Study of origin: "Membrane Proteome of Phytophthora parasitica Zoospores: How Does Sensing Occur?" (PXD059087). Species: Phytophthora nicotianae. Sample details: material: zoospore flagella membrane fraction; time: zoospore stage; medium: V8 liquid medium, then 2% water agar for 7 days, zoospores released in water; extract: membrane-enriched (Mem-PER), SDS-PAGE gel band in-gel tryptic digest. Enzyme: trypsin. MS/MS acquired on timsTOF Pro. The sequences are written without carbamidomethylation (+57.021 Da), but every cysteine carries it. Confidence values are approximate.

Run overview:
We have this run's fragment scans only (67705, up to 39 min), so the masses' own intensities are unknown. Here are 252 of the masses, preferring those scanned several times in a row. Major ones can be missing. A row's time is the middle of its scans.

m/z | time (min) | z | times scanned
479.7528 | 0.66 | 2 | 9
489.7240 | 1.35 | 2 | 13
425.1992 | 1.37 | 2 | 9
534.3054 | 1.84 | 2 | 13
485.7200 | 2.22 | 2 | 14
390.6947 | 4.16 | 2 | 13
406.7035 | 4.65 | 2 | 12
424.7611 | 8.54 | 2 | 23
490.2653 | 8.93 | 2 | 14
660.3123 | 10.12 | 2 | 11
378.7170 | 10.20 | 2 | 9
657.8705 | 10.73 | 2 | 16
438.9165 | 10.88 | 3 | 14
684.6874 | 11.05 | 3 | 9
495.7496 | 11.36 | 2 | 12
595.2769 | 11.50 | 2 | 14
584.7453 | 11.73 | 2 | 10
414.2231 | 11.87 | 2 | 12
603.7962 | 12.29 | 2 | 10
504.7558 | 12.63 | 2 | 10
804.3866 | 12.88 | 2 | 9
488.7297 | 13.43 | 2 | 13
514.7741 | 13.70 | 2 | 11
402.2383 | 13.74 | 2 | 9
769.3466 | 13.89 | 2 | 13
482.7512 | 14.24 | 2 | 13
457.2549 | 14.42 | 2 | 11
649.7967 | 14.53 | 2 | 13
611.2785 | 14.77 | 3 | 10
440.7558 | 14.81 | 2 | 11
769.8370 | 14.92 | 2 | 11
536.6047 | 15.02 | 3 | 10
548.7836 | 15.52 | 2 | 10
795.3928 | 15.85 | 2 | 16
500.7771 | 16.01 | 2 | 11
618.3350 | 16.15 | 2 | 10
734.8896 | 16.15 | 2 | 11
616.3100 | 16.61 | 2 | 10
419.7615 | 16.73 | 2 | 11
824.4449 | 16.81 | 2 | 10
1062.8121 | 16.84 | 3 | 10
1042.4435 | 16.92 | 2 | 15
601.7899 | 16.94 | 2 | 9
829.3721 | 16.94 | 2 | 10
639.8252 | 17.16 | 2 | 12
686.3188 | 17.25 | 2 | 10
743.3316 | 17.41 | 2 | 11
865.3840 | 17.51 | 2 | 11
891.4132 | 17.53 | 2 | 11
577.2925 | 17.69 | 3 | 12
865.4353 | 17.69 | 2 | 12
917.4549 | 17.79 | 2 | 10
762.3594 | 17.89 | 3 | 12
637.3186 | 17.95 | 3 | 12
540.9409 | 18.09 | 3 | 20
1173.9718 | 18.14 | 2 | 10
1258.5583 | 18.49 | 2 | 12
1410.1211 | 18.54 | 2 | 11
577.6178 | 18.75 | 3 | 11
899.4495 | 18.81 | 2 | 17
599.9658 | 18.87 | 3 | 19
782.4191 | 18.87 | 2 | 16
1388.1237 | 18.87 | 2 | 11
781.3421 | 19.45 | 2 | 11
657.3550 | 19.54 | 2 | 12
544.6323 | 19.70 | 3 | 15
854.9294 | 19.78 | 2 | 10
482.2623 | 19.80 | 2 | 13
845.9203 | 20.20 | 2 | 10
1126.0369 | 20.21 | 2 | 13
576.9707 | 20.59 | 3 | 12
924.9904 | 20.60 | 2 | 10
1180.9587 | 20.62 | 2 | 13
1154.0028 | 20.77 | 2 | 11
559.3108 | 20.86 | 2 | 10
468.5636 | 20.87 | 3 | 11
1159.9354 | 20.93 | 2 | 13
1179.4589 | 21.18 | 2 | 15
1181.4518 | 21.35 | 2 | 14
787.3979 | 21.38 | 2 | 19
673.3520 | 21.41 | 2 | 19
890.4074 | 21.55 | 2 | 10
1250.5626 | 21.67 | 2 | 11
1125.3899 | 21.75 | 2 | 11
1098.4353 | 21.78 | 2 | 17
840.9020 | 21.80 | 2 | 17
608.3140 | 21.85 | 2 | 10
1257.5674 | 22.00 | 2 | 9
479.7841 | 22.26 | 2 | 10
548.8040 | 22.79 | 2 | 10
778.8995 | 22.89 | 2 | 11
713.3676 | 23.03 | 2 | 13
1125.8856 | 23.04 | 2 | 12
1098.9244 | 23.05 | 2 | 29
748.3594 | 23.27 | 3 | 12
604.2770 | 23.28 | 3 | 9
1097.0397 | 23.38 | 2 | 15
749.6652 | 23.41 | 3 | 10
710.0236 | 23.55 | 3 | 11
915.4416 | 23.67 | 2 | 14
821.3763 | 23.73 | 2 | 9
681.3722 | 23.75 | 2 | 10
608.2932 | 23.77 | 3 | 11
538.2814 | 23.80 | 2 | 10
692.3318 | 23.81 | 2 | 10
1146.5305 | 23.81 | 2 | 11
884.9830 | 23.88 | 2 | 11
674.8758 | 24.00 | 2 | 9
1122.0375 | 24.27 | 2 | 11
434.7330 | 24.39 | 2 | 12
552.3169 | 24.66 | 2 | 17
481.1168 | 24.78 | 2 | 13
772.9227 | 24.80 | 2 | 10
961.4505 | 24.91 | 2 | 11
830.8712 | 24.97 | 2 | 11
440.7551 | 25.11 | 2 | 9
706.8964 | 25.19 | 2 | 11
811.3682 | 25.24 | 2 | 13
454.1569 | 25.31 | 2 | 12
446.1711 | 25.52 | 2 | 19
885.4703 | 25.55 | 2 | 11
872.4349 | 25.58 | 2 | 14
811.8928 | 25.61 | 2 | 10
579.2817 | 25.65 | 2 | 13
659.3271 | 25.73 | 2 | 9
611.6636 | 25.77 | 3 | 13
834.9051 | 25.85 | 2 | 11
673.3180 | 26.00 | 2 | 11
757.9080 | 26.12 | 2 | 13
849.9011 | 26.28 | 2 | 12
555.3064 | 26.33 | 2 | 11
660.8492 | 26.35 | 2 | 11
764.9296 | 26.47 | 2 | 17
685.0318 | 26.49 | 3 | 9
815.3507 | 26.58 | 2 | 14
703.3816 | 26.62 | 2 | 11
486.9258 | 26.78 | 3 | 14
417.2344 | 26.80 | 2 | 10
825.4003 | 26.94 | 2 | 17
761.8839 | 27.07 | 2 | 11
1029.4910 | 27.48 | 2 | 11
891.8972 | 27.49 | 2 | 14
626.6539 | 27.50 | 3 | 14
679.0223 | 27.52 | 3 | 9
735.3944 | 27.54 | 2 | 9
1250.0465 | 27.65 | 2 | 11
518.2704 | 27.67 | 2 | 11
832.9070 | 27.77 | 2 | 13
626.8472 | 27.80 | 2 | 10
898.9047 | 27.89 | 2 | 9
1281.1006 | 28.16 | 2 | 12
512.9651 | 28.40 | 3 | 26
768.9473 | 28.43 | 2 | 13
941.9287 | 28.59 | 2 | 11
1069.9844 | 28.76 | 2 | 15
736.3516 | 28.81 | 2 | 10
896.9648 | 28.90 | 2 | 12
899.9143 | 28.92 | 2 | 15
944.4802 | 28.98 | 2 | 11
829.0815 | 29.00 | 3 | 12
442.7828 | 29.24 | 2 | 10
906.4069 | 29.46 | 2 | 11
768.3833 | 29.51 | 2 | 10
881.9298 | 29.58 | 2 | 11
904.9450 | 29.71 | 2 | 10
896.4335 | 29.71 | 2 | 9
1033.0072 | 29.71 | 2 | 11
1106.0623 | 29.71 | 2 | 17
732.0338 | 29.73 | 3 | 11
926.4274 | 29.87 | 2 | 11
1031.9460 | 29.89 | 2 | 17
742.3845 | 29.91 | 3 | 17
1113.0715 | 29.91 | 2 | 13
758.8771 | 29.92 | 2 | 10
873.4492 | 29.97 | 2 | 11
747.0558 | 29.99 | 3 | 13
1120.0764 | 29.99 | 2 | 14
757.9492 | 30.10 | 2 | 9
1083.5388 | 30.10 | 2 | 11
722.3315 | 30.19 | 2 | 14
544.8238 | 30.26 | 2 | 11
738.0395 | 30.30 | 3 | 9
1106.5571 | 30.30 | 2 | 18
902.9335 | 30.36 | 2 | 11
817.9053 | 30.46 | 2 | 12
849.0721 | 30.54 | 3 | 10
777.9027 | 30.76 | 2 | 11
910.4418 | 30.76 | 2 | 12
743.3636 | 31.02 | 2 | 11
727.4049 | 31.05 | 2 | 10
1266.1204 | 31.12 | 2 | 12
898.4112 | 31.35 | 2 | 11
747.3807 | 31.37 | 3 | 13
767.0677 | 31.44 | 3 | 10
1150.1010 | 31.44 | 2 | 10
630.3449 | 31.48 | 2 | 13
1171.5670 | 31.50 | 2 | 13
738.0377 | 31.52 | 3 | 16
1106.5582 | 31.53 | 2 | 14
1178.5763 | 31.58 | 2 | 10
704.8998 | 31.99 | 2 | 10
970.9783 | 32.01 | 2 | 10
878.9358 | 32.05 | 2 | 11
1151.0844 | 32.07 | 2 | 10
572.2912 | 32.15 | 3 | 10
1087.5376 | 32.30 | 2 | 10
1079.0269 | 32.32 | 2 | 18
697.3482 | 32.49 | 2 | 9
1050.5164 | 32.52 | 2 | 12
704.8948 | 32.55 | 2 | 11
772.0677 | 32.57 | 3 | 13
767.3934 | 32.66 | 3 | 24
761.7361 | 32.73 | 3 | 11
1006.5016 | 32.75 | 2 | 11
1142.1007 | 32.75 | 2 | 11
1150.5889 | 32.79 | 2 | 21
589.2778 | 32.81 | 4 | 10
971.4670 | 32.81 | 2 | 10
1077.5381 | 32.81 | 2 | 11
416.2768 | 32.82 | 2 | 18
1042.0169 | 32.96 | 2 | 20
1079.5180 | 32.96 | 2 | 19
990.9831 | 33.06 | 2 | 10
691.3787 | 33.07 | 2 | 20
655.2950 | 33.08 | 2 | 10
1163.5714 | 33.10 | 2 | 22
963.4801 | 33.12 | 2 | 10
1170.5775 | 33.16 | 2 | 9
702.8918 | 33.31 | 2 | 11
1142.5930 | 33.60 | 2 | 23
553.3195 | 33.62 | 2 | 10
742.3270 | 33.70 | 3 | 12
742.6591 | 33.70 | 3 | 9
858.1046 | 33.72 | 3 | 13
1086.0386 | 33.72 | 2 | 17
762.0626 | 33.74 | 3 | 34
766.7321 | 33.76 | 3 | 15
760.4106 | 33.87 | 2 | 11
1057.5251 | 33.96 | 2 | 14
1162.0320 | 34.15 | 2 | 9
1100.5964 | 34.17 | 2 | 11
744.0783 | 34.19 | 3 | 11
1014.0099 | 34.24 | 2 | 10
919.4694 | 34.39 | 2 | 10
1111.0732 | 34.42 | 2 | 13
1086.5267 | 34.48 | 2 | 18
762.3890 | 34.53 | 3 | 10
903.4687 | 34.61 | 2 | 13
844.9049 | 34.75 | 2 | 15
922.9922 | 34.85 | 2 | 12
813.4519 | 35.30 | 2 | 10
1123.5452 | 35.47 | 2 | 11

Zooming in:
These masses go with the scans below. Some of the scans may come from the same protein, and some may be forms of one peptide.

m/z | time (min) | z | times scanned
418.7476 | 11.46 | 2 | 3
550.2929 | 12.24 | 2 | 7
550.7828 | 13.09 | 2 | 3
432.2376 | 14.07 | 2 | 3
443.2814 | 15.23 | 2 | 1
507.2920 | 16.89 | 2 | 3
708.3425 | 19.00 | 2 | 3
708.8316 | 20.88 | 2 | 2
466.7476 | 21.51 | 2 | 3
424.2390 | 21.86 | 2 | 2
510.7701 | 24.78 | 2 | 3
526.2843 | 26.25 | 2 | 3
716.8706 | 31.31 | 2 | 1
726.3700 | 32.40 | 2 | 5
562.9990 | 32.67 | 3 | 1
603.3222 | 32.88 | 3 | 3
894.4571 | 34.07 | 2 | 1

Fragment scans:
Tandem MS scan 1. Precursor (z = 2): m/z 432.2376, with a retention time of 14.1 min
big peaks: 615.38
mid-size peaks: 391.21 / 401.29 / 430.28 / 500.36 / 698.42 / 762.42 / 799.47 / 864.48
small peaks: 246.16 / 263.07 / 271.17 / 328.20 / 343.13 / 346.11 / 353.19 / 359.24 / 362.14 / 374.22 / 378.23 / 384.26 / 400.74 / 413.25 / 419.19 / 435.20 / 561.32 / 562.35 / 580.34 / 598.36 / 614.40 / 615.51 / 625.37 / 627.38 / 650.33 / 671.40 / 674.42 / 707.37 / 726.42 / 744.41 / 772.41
Fragment annotation: 401.29 y3 +LIR, 500.36 y4 +V, 615.38 y5 +D, 762.42 y6 +M[Oxidation], 271.17 y2-17, 384.26 y3-17, 598.36 y5-17, 698.42 y6-64, 744.41 y6-18, 346.11 b3-18, 263.07 int(M[Oxidation]D)
Suggested sequence: TM[Oxidation]DVLIR
Estimated confidence: 0.99

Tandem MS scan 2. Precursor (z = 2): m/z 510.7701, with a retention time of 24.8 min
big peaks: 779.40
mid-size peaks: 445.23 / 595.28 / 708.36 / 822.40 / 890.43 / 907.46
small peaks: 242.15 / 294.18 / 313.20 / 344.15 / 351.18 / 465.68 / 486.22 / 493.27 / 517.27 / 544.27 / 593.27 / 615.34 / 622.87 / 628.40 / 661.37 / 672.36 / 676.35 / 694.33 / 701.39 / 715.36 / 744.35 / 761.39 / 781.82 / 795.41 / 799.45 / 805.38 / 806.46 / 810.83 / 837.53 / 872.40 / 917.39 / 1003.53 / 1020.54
Fragment annotation: 294.18 y2 +FK, 595.28 y5 +DDA, 708.36 y6 +L, 779.40 y7 +A, 907.46 y8 +Q, 242.15 b2 +LQ, 761.39 y7-18, 890.43 y8-17, 445.23 y8-18(2+), 1020.54 p, 344.15 int(LDD)
Suggested sequence: LQALDDAFK
Estimated confidence: 0.85

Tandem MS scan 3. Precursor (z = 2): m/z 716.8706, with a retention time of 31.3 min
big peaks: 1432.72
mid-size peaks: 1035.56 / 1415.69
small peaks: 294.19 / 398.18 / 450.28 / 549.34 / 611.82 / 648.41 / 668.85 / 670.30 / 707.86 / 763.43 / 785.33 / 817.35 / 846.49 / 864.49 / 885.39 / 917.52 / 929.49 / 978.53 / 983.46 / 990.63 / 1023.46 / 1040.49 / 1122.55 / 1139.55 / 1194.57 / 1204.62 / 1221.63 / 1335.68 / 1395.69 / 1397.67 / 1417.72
Fragment annotation: 294.19 y2 +FK, 549.34 y5 +VGV, 648.41 y6 +V, 763.43 y7 +D, 864.49 y8 +T, 978.53 y9 +N, 1035.56 y10 +G, 1221.63 y11 +W, 1335.68 y12 +N, 398.18 b3 +PNW, 670.30 b6 +GNT, 785.33 b7 +D, 983.46 b9 +VV, 1040.49 b10 +G, 1139.55 b11 +V, 846.49 y8-18, 1204.62 y11-17, 1023.46 b10-17, 707.86 p-18(2+), 1432.72 p
Suggested sequence: PNWGNTDVVGVFK
Estimated confidence: 0.99

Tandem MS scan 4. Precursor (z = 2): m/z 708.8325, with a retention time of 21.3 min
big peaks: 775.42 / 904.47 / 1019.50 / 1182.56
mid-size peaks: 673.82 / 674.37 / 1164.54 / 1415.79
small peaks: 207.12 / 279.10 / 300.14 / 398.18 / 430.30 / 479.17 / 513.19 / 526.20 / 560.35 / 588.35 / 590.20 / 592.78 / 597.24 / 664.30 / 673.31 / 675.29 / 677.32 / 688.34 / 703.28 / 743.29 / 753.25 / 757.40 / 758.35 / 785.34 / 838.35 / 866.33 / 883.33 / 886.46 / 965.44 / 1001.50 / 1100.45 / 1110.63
Fragment annotation: 430.30 y4, 674.37 y6 +DE, 775.42 y7 +T, 904.47 y8 +E, 1019.50 y9 +N[Deamidated], 1182.56 y10 +Y, 673.31 y11(2+) +Y, 398.18 b3 +AYY, 743.29 b6 +N[Deamidated]ET, 1100.45 b9 +DEI, 757.40 y7-18, 886.46 y8-18, 1164.54 y10-18, 664.30 y11-18(2+), 207.12 a2
Suggested sequence: AYYN[Deamidated]ETDEIVAK
Estimated confidence: 0.99

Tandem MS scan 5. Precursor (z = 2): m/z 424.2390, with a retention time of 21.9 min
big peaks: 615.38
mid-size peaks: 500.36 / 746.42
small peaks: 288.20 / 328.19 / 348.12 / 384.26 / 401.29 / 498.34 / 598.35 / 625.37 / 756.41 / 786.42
Relative to scan 1, the neutral mass is about 16.00 Da lighter. Recurring here: that scan's y3, y4 and y5. Moved by the same mass: scan 1's y6 to 746.42.
Fragment annotation: 288.20 y2 +IR, 401.29 y3 +L, 500.36 y4 +V, 615.38 y5 +D, 746.42 y6 +M, 348.12 b3 +TMD, 384.26 y3-17, 598.35 y5-17, 328.19 int(DVL)
Suggested sequence: TMDVLIR
Estimated confidence: 0.99

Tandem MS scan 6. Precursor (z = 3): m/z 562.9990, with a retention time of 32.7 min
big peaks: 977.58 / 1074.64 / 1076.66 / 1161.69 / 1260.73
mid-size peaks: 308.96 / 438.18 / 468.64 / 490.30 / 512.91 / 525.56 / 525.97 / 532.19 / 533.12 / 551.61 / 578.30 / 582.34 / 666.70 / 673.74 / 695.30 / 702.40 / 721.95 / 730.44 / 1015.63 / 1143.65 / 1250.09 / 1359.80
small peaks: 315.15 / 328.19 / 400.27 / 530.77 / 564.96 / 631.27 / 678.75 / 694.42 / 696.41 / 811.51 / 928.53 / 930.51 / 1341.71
Fragment annotation: 696.41 y6, 977.58 y9 +PAL, 1074.64 y10 +P, 1260.73 y12 +VS, 1359.80 y13 +V, 328.19 b3 +VEV, 1143.65 y11-18
Suggested sequence: VEVVVSPPALHIDLAK
Estimated confidence: 0.90

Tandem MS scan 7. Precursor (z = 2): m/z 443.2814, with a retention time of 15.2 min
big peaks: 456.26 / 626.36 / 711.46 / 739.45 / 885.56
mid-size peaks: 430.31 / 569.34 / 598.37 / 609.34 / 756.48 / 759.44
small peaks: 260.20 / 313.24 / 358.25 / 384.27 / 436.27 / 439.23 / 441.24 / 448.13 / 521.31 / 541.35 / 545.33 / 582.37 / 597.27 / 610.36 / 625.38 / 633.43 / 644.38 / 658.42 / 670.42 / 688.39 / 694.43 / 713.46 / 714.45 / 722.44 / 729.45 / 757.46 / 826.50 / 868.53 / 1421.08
Fragment annotation: 260.20 y2 +LK, 430.31 y4 +LG, 545.33 y5 +D, 658.42 y6 +L, 729.45 y7 +A, 456.26 b4, 569.34 b5 +L, 626.36 b6 +G, 739.45 b7 +L, 439.23 b4-17, 609.34 b6-17, 541.35 a5, 598.37 a6, 711.46 a7, 885.56 p
Suggested sequence: RALDLGLK
Estimated confidence: 0.99

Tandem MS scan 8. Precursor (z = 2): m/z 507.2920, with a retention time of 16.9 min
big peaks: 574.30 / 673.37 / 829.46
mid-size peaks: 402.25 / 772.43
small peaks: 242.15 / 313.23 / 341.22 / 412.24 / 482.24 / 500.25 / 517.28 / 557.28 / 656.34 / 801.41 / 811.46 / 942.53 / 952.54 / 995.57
Fragment annotation: 673.37 y6, 772.43 y7 +V, 829.46 y8 +G, 942.53 y9 +I, 242.15 b3 +AIG, 341.22 b4 +V, 656.34 y6-17, 313.23 a4
Suggested sequence: AIGVRTPDGK
Estimated confidence: 0.80

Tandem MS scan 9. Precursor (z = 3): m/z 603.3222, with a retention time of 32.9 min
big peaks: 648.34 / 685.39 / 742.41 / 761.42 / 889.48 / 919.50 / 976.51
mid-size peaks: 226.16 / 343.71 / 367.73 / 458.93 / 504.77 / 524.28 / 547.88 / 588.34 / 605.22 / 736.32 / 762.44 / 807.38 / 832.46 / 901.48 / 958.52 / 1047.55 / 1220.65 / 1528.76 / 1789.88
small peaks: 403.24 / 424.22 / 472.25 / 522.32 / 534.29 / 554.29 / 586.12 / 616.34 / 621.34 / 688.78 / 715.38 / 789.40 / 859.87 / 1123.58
Fragment annotation: 588.34 y5, 685.39 y6 +P, 742.41 y7 +G, 889.48 y8 +F, 976.51 y9 +S, 1047.55 y10 +A, 524.28 y10(2+), 648.34 b6, 761.42 b7 +I, 832.46 b8 +A, 919.50 b9 +S, 1123.58 b11 +FG, 472.25 y4-17, 901.48 b9-18
Suggested sequence: KFDSIGIASFGPVDLNK
Estimated confidence: 0.90

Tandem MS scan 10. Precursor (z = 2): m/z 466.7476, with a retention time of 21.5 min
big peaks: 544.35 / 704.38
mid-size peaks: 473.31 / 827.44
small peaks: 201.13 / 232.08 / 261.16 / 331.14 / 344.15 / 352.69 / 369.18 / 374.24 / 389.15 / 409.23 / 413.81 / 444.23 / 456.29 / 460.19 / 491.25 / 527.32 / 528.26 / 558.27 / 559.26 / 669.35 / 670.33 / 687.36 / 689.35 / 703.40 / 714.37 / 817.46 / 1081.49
Fragment annotation: 261.16 y2 +NK, 374.24 y3 +L, 473.31 y4 +V, 544.35 y5 +A, 704.38 y6 +C, 352.69 y6(2+), 817.46 y7 +L, 409.23 y7(2+), 389.15 b3 +DLC, 460.19 b4 +A, 559.26 b5 +V, 456.29 y4-17, 527.32 y5-17, 687.36 y6-17, 201.13 a2, 232.08 int(CA), 331.14 int(CAV), 444.23 int(LCAV)
Suggested sequence: DLCAVLNK
Estimated confidence: 0.99

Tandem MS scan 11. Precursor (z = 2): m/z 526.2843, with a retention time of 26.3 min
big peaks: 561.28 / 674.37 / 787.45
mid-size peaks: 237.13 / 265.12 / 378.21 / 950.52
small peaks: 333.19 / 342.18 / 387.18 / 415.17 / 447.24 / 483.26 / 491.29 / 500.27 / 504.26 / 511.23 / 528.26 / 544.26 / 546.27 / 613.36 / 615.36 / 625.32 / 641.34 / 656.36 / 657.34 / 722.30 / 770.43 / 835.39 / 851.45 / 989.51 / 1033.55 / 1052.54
Fragment annotation: 333.19 y2 +WK, 504.26 y4 +GN, 561.28 y5 +G, 674.37 y6 +I, 787.45 y7 +L, 950.52 y8 +Y, 265.12 b2 +TY, 378.21 b3 +L, 491.29 b4 +I, 544.26 y5-17, 657.34 y6-17, 237.13 a2, 342.18 int(IGGN), 415.17 int(GGNW)
Suggested sequence: TYLIGGNWK
Estimated confidence: 0.99

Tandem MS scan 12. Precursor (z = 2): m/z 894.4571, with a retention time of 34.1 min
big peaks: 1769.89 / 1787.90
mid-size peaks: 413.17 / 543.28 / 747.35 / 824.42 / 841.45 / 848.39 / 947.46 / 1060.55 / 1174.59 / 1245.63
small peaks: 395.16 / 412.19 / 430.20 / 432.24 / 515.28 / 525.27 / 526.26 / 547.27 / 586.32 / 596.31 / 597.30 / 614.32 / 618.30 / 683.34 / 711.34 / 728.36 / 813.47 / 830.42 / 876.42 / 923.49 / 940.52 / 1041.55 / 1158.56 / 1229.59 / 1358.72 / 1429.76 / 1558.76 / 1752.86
Fragment annotation: 432.24 y3 +WAR, 547.27 y4 +D, 618.30 y5 +A, 747.35 y6 +E, 848.39 y7 +T, 947.46 y8 +V, 1060.55 y9 +I, 1174.59 y10 +N, 1245.63 y11 +A, 1358.72 y12 +L, 1429.76 y13 +A, 830.42 y15(2+) +TE, 430.20 b4, 543.28 b5 +L, 614.32 b6 +A, 728.36 b7 +N, 841.45 b8 +I, 940.52 b9 +V, 1041.55 b10 +T, 412.19 b4-18, 413.17 b4-17, 525.27 b5-18, 526.26 b5-17, 596.31 b6-18, 597.30 b6-17, 711.34 b7-17, 824.42 b8-17, 923.49 b9-17, 515.28 a5, 586.32 a6, 1787.90 p
Suggested sequence: QTEALANIVTEADWAR
Estimated confidence: 0.99

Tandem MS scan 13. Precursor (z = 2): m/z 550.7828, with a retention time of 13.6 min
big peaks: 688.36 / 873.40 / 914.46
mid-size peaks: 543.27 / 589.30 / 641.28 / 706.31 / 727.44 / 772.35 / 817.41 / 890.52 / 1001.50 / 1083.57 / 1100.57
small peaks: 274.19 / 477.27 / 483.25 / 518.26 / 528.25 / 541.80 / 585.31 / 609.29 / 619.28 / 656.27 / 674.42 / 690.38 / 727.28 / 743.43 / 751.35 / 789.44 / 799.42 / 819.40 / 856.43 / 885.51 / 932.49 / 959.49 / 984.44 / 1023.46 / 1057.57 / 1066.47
Fragment annotation: 274.19 y2 +VR, 518.26 y4 +EN[Deamidated], 589.30 y5 +A, 688.36 y6 +V, 817.41 y7 +E, 914.46 y8 +P, 1001.50 y9 +S, 641.28 int(PEVAEN[Deamidated])
Suggested sequence: VSPEVAEN[Deamidated]VR
Estimated confidence: 0.98

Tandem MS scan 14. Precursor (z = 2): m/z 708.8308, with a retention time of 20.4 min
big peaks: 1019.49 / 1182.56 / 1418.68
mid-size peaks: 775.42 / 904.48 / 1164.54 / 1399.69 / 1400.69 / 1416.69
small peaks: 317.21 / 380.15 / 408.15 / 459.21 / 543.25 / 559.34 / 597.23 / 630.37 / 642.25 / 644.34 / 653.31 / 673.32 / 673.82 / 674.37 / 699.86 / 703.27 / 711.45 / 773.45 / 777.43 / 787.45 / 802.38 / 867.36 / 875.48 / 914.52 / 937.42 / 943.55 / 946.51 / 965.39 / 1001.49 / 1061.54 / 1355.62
Same precursor as scan 4. Recurring here: that scan's y6, y7, y9, y10 and y11(2+).
Fragment annotation: 559.34 y5, 674.37 y6 +D, 775.42 y7 +T, 1019.49 y9 +N[Deamidated]E, 1182.56 y10 +Y, 673.32 y11(2+) +Y, 642.25 b5, 1001.49 y9-18, 1164.54 y10-18, 459.21 int(TDEI)
Suggested sequence: AYYN[Deamidated]ETDEIVAK
Estimated confidence: 0.98

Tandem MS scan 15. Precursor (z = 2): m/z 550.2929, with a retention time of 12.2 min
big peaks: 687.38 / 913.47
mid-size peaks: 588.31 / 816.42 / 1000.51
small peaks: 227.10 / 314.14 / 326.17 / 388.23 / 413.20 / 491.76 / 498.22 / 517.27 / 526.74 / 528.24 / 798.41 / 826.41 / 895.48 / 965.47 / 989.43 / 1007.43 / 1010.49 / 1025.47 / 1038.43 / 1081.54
Relative to scan 13, the neutral mass is about 0.98 Da lighter. Moved by the same mass: scan 13's y4 to 517.27, y5 to 588.31, y6 to 687.38, y7 to 816.42, y8 to 913.47.
Fragment annotation: 388.23 y3 +NVR, 517.27 y4 +E, 588.31 y5 +A, 687.38 y6 +V, 816.42 y7 +E, 913.47 y8 +P, 1000.51 y9 +S, 798.41 y7-18, 227.10 int(PE), 314.14 int(SPE), 326.17 int(PEV)
Suggested sequence: VSPEVAENVR
Estimated confidence: 0.99

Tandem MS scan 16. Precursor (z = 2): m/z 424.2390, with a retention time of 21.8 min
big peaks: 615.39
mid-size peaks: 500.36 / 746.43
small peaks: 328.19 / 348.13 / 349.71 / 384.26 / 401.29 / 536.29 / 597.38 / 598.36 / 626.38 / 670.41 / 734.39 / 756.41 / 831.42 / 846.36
The same precursor as scan 5 and at about the same time. The peaks in common include that scan's b3, y3, y4, y5 and y6.
Fragment annotation: 401.29 y3 +LIR, 500.36 y4 +V, 615.39 y5 +D, 746.43 y6 +M, 348.13 b3 +TMD, 384.26 y3-17, 597.38 y5-18, 598.36 y5-17
Suggested sequence: TMDVLIR
Estimated confidence: 0.99

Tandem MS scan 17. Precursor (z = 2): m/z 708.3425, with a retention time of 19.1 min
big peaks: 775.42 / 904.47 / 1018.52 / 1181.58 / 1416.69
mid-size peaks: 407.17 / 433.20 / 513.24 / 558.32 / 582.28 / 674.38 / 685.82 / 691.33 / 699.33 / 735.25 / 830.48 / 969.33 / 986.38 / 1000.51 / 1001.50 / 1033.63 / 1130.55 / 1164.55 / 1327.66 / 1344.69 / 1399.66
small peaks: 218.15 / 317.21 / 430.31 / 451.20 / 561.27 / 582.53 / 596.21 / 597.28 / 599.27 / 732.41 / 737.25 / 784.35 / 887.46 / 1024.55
Relative to scan 14, this peptide measures about 0.98 Da lighter. Shared peaks include scan 14's y6 and y7. Shifted by that mass: that scan's y9 to 1018.52, y10 to 1181.58.
Fragment annotation: 218.15 y2 +AK, 430.31 y4 +IV, 674.38 y6 +DE, 775.42 y7 +T, 904.47 y8 +E, 1018.52 y9 +N, 1181.58 y10 +Y, 986.38 b8, 1000.51 y9-18, 1001.50 y9-17, 1164.55 y10-17, 582.28 y10-18(2+), 699.33 p-18(2+)
Suggested sequence: AYYNETDEIVAK
Estimated confidence: 0.99

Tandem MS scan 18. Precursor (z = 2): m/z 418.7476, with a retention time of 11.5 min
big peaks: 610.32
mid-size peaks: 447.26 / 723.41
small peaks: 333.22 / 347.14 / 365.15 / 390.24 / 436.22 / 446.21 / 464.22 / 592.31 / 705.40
Fragment annotation: 333.22 y3 +SVK, 610.32 y6 +YGG, 723.41 y7 +I, 390.24 b3 +IIY, 447.26 b4 +G, 592.31 y6-18, 705.40 y7-18, 365.15 int(YGGS)
Suggested sequence: IIYGGSVK
Estimated confidence: 0.99

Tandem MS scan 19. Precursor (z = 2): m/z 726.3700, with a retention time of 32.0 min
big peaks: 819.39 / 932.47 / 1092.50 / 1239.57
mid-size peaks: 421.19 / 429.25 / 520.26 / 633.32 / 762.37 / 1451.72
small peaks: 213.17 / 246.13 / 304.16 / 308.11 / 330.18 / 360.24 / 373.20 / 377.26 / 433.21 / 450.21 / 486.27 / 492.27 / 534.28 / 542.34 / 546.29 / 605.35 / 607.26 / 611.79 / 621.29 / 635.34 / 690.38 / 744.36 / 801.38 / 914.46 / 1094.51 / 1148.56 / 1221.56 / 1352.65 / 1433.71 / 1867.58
Fragment annotation: 304.16 y2 +ER, 433.21 y3 +E, 546.29 y4 +L, 633.32 y5 +S, 762.37 y6 +E, 819.39 y7 +G, 932.47 y8 +I, 1092.50 y9 +C, 1239.57 y10 +F, 1352.65 y11 +I, 520.26 b4, 1148.56 b10, 744.36 y6-18, 801.38 y7-18, 914.46 y8-18, 1221.56 y10-18, 492.27 a4, 1451.72 p, 308.11 int(FC), 421.19 int(IFC), 534.28 int(IFCI)
Suggested sequence: VIFCIGESLEER
Estimated confidence: 0.99

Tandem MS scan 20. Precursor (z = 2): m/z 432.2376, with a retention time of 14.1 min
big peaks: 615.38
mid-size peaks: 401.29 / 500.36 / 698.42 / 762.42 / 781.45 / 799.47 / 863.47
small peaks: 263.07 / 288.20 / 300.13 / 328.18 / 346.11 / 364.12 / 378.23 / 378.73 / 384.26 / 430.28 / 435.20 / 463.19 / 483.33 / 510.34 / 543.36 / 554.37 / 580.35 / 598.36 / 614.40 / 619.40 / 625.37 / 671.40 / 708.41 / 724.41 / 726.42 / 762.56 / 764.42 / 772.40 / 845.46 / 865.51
Same precursor as scan 1 and at about the same time. Shared peaks include that scan's y3, y4, y5 and y6.
Fragment annotation: 288.20 y2 +IR, 401.29 y3 +L, 500.36 y4 +V, 615.38 y5 +D, 762.42 y6 +M[Oxidation], 364.12 b3 +TM[Oxidation]D, 463.19 b4 +V, 384.26 y3-17, 483.33 y4-17, 598.36 y5-17, 698.42 y6-64, 346.11 b3-18, 863.47 p, 263.07 int(M[Oxidation]D)
Suggested sequence: TM[Oxidation]DVLIR
Estimated confidence: 0.99

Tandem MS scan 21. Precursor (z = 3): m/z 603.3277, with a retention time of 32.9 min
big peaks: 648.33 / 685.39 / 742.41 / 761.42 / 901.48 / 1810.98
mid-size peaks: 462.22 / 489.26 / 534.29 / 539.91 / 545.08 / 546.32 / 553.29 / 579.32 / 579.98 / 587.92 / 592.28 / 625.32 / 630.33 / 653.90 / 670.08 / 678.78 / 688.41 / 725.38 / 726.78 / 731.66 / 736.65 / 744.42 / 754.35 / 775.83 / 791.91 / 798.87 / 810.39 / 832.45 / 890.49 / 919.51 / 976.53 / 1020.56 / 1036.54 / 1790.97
The same precursor as scan 9 and at about the same time. Recurring here: scan 9's b6, b7, b8, b9, y6 and y7.
Fragment annotation: 489.26 y4, 685.39 y6 +PV, 742.41 y7 +G, 648.33 b6, 761.42 b7 +I, 832.45 b8 +A, 919.51 b9 +S, 725.38 y7-17, 630.33 b6-18, 901.48 b9-18, 553.29 b11-18(2+)
Suggested sequence: KFDSIGIASFGPVDLNK
Estimated confidence: 0.90

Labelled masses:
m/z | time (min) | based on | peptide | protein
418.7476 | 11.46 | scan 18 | IIYGGSVK | Triosephosphate isomerase (W2L7W1)
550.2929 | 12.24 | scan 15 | VSPEVAENVR | Triosephosphate isomerase (W2L7W1)
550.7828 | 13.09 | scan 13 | VSPEVAEN[Deamidated]VR | Triosephosphate isomerase (W2L7W1)
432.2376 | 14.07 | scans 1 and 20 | TM[Oxidation]DVLIR | Triosephosphate isomerase (W2L7W1)
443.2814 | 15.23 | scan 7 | RALDLGLK | Triosephosphate isomerase (W2L7W1)
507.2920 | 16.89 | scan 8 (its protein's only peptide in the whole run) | AIGVRTPDGK (uncertain) | FYVE-type domain-containing protein (W2N8U5), if the peptide is right (rests on one peptide)
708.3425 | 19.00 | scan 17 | AYYNETDEIVAK | Triosephosphate isomerase (W2L7W1)
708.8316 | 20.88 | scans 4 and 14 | AYYN[Deamidated]ETDEIVAK | Triosephosphate isomerase (W2L7W1)
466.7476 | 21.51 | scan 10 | DLCAVLNK | Triosephosphate isomerase (W2L7W1)
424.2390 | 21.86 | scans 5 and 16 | TMDVLIR | Triosephosphate isomerase (W2L7W1)
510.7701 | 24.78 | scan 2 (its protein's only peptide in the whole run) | LQALDDAFK | Succinate dehydrogenase [ubiquinone] iron-sulfur subunit, mitochondrial (W2L9T7) (rests on one peptide)
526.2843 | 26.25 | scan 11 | TYLIGGNWK | Triosephosphate isomerase (W2L7W1)
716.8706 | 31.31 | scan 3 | PNWGNTDVVGVFK | fructokinase (W2K2V3)
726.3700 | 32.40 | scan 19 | VIFCIGESLEER | Triosephosphate isomerase (W2L7W1)
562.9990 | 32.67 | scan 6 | VEVVVSPPALHIDLAK | Triosephosphate isomerase (W2L7W1)
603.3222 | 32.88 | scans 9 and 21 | KFDSIGIASFGPVDLNK | fructokinase (W2K2V3)
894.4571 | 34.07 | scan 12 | QTEALANIVTEADWAR | Triosephosphate isomerase (W2L7W1)

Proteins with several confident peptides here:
- Scans 1, 4, 5, 6, 7, 10, 11, 12, 13, 14, 15, 16, 17, 18, 19 and 20: 10 peptides of Triosephosphate isomerase (AM587_10011904, W2L7W1). These scans cover residues 4-12, 22-29, 37-52, 100-111, 115-134, 139-161 and 198-215 of its 250 residues.
- Scans 3, 9 and 21: 2 peptides of fructokinase (AM587_10015430, W2K2V3). These scans cover residues 52-68 and 82-94 of its 294 residues.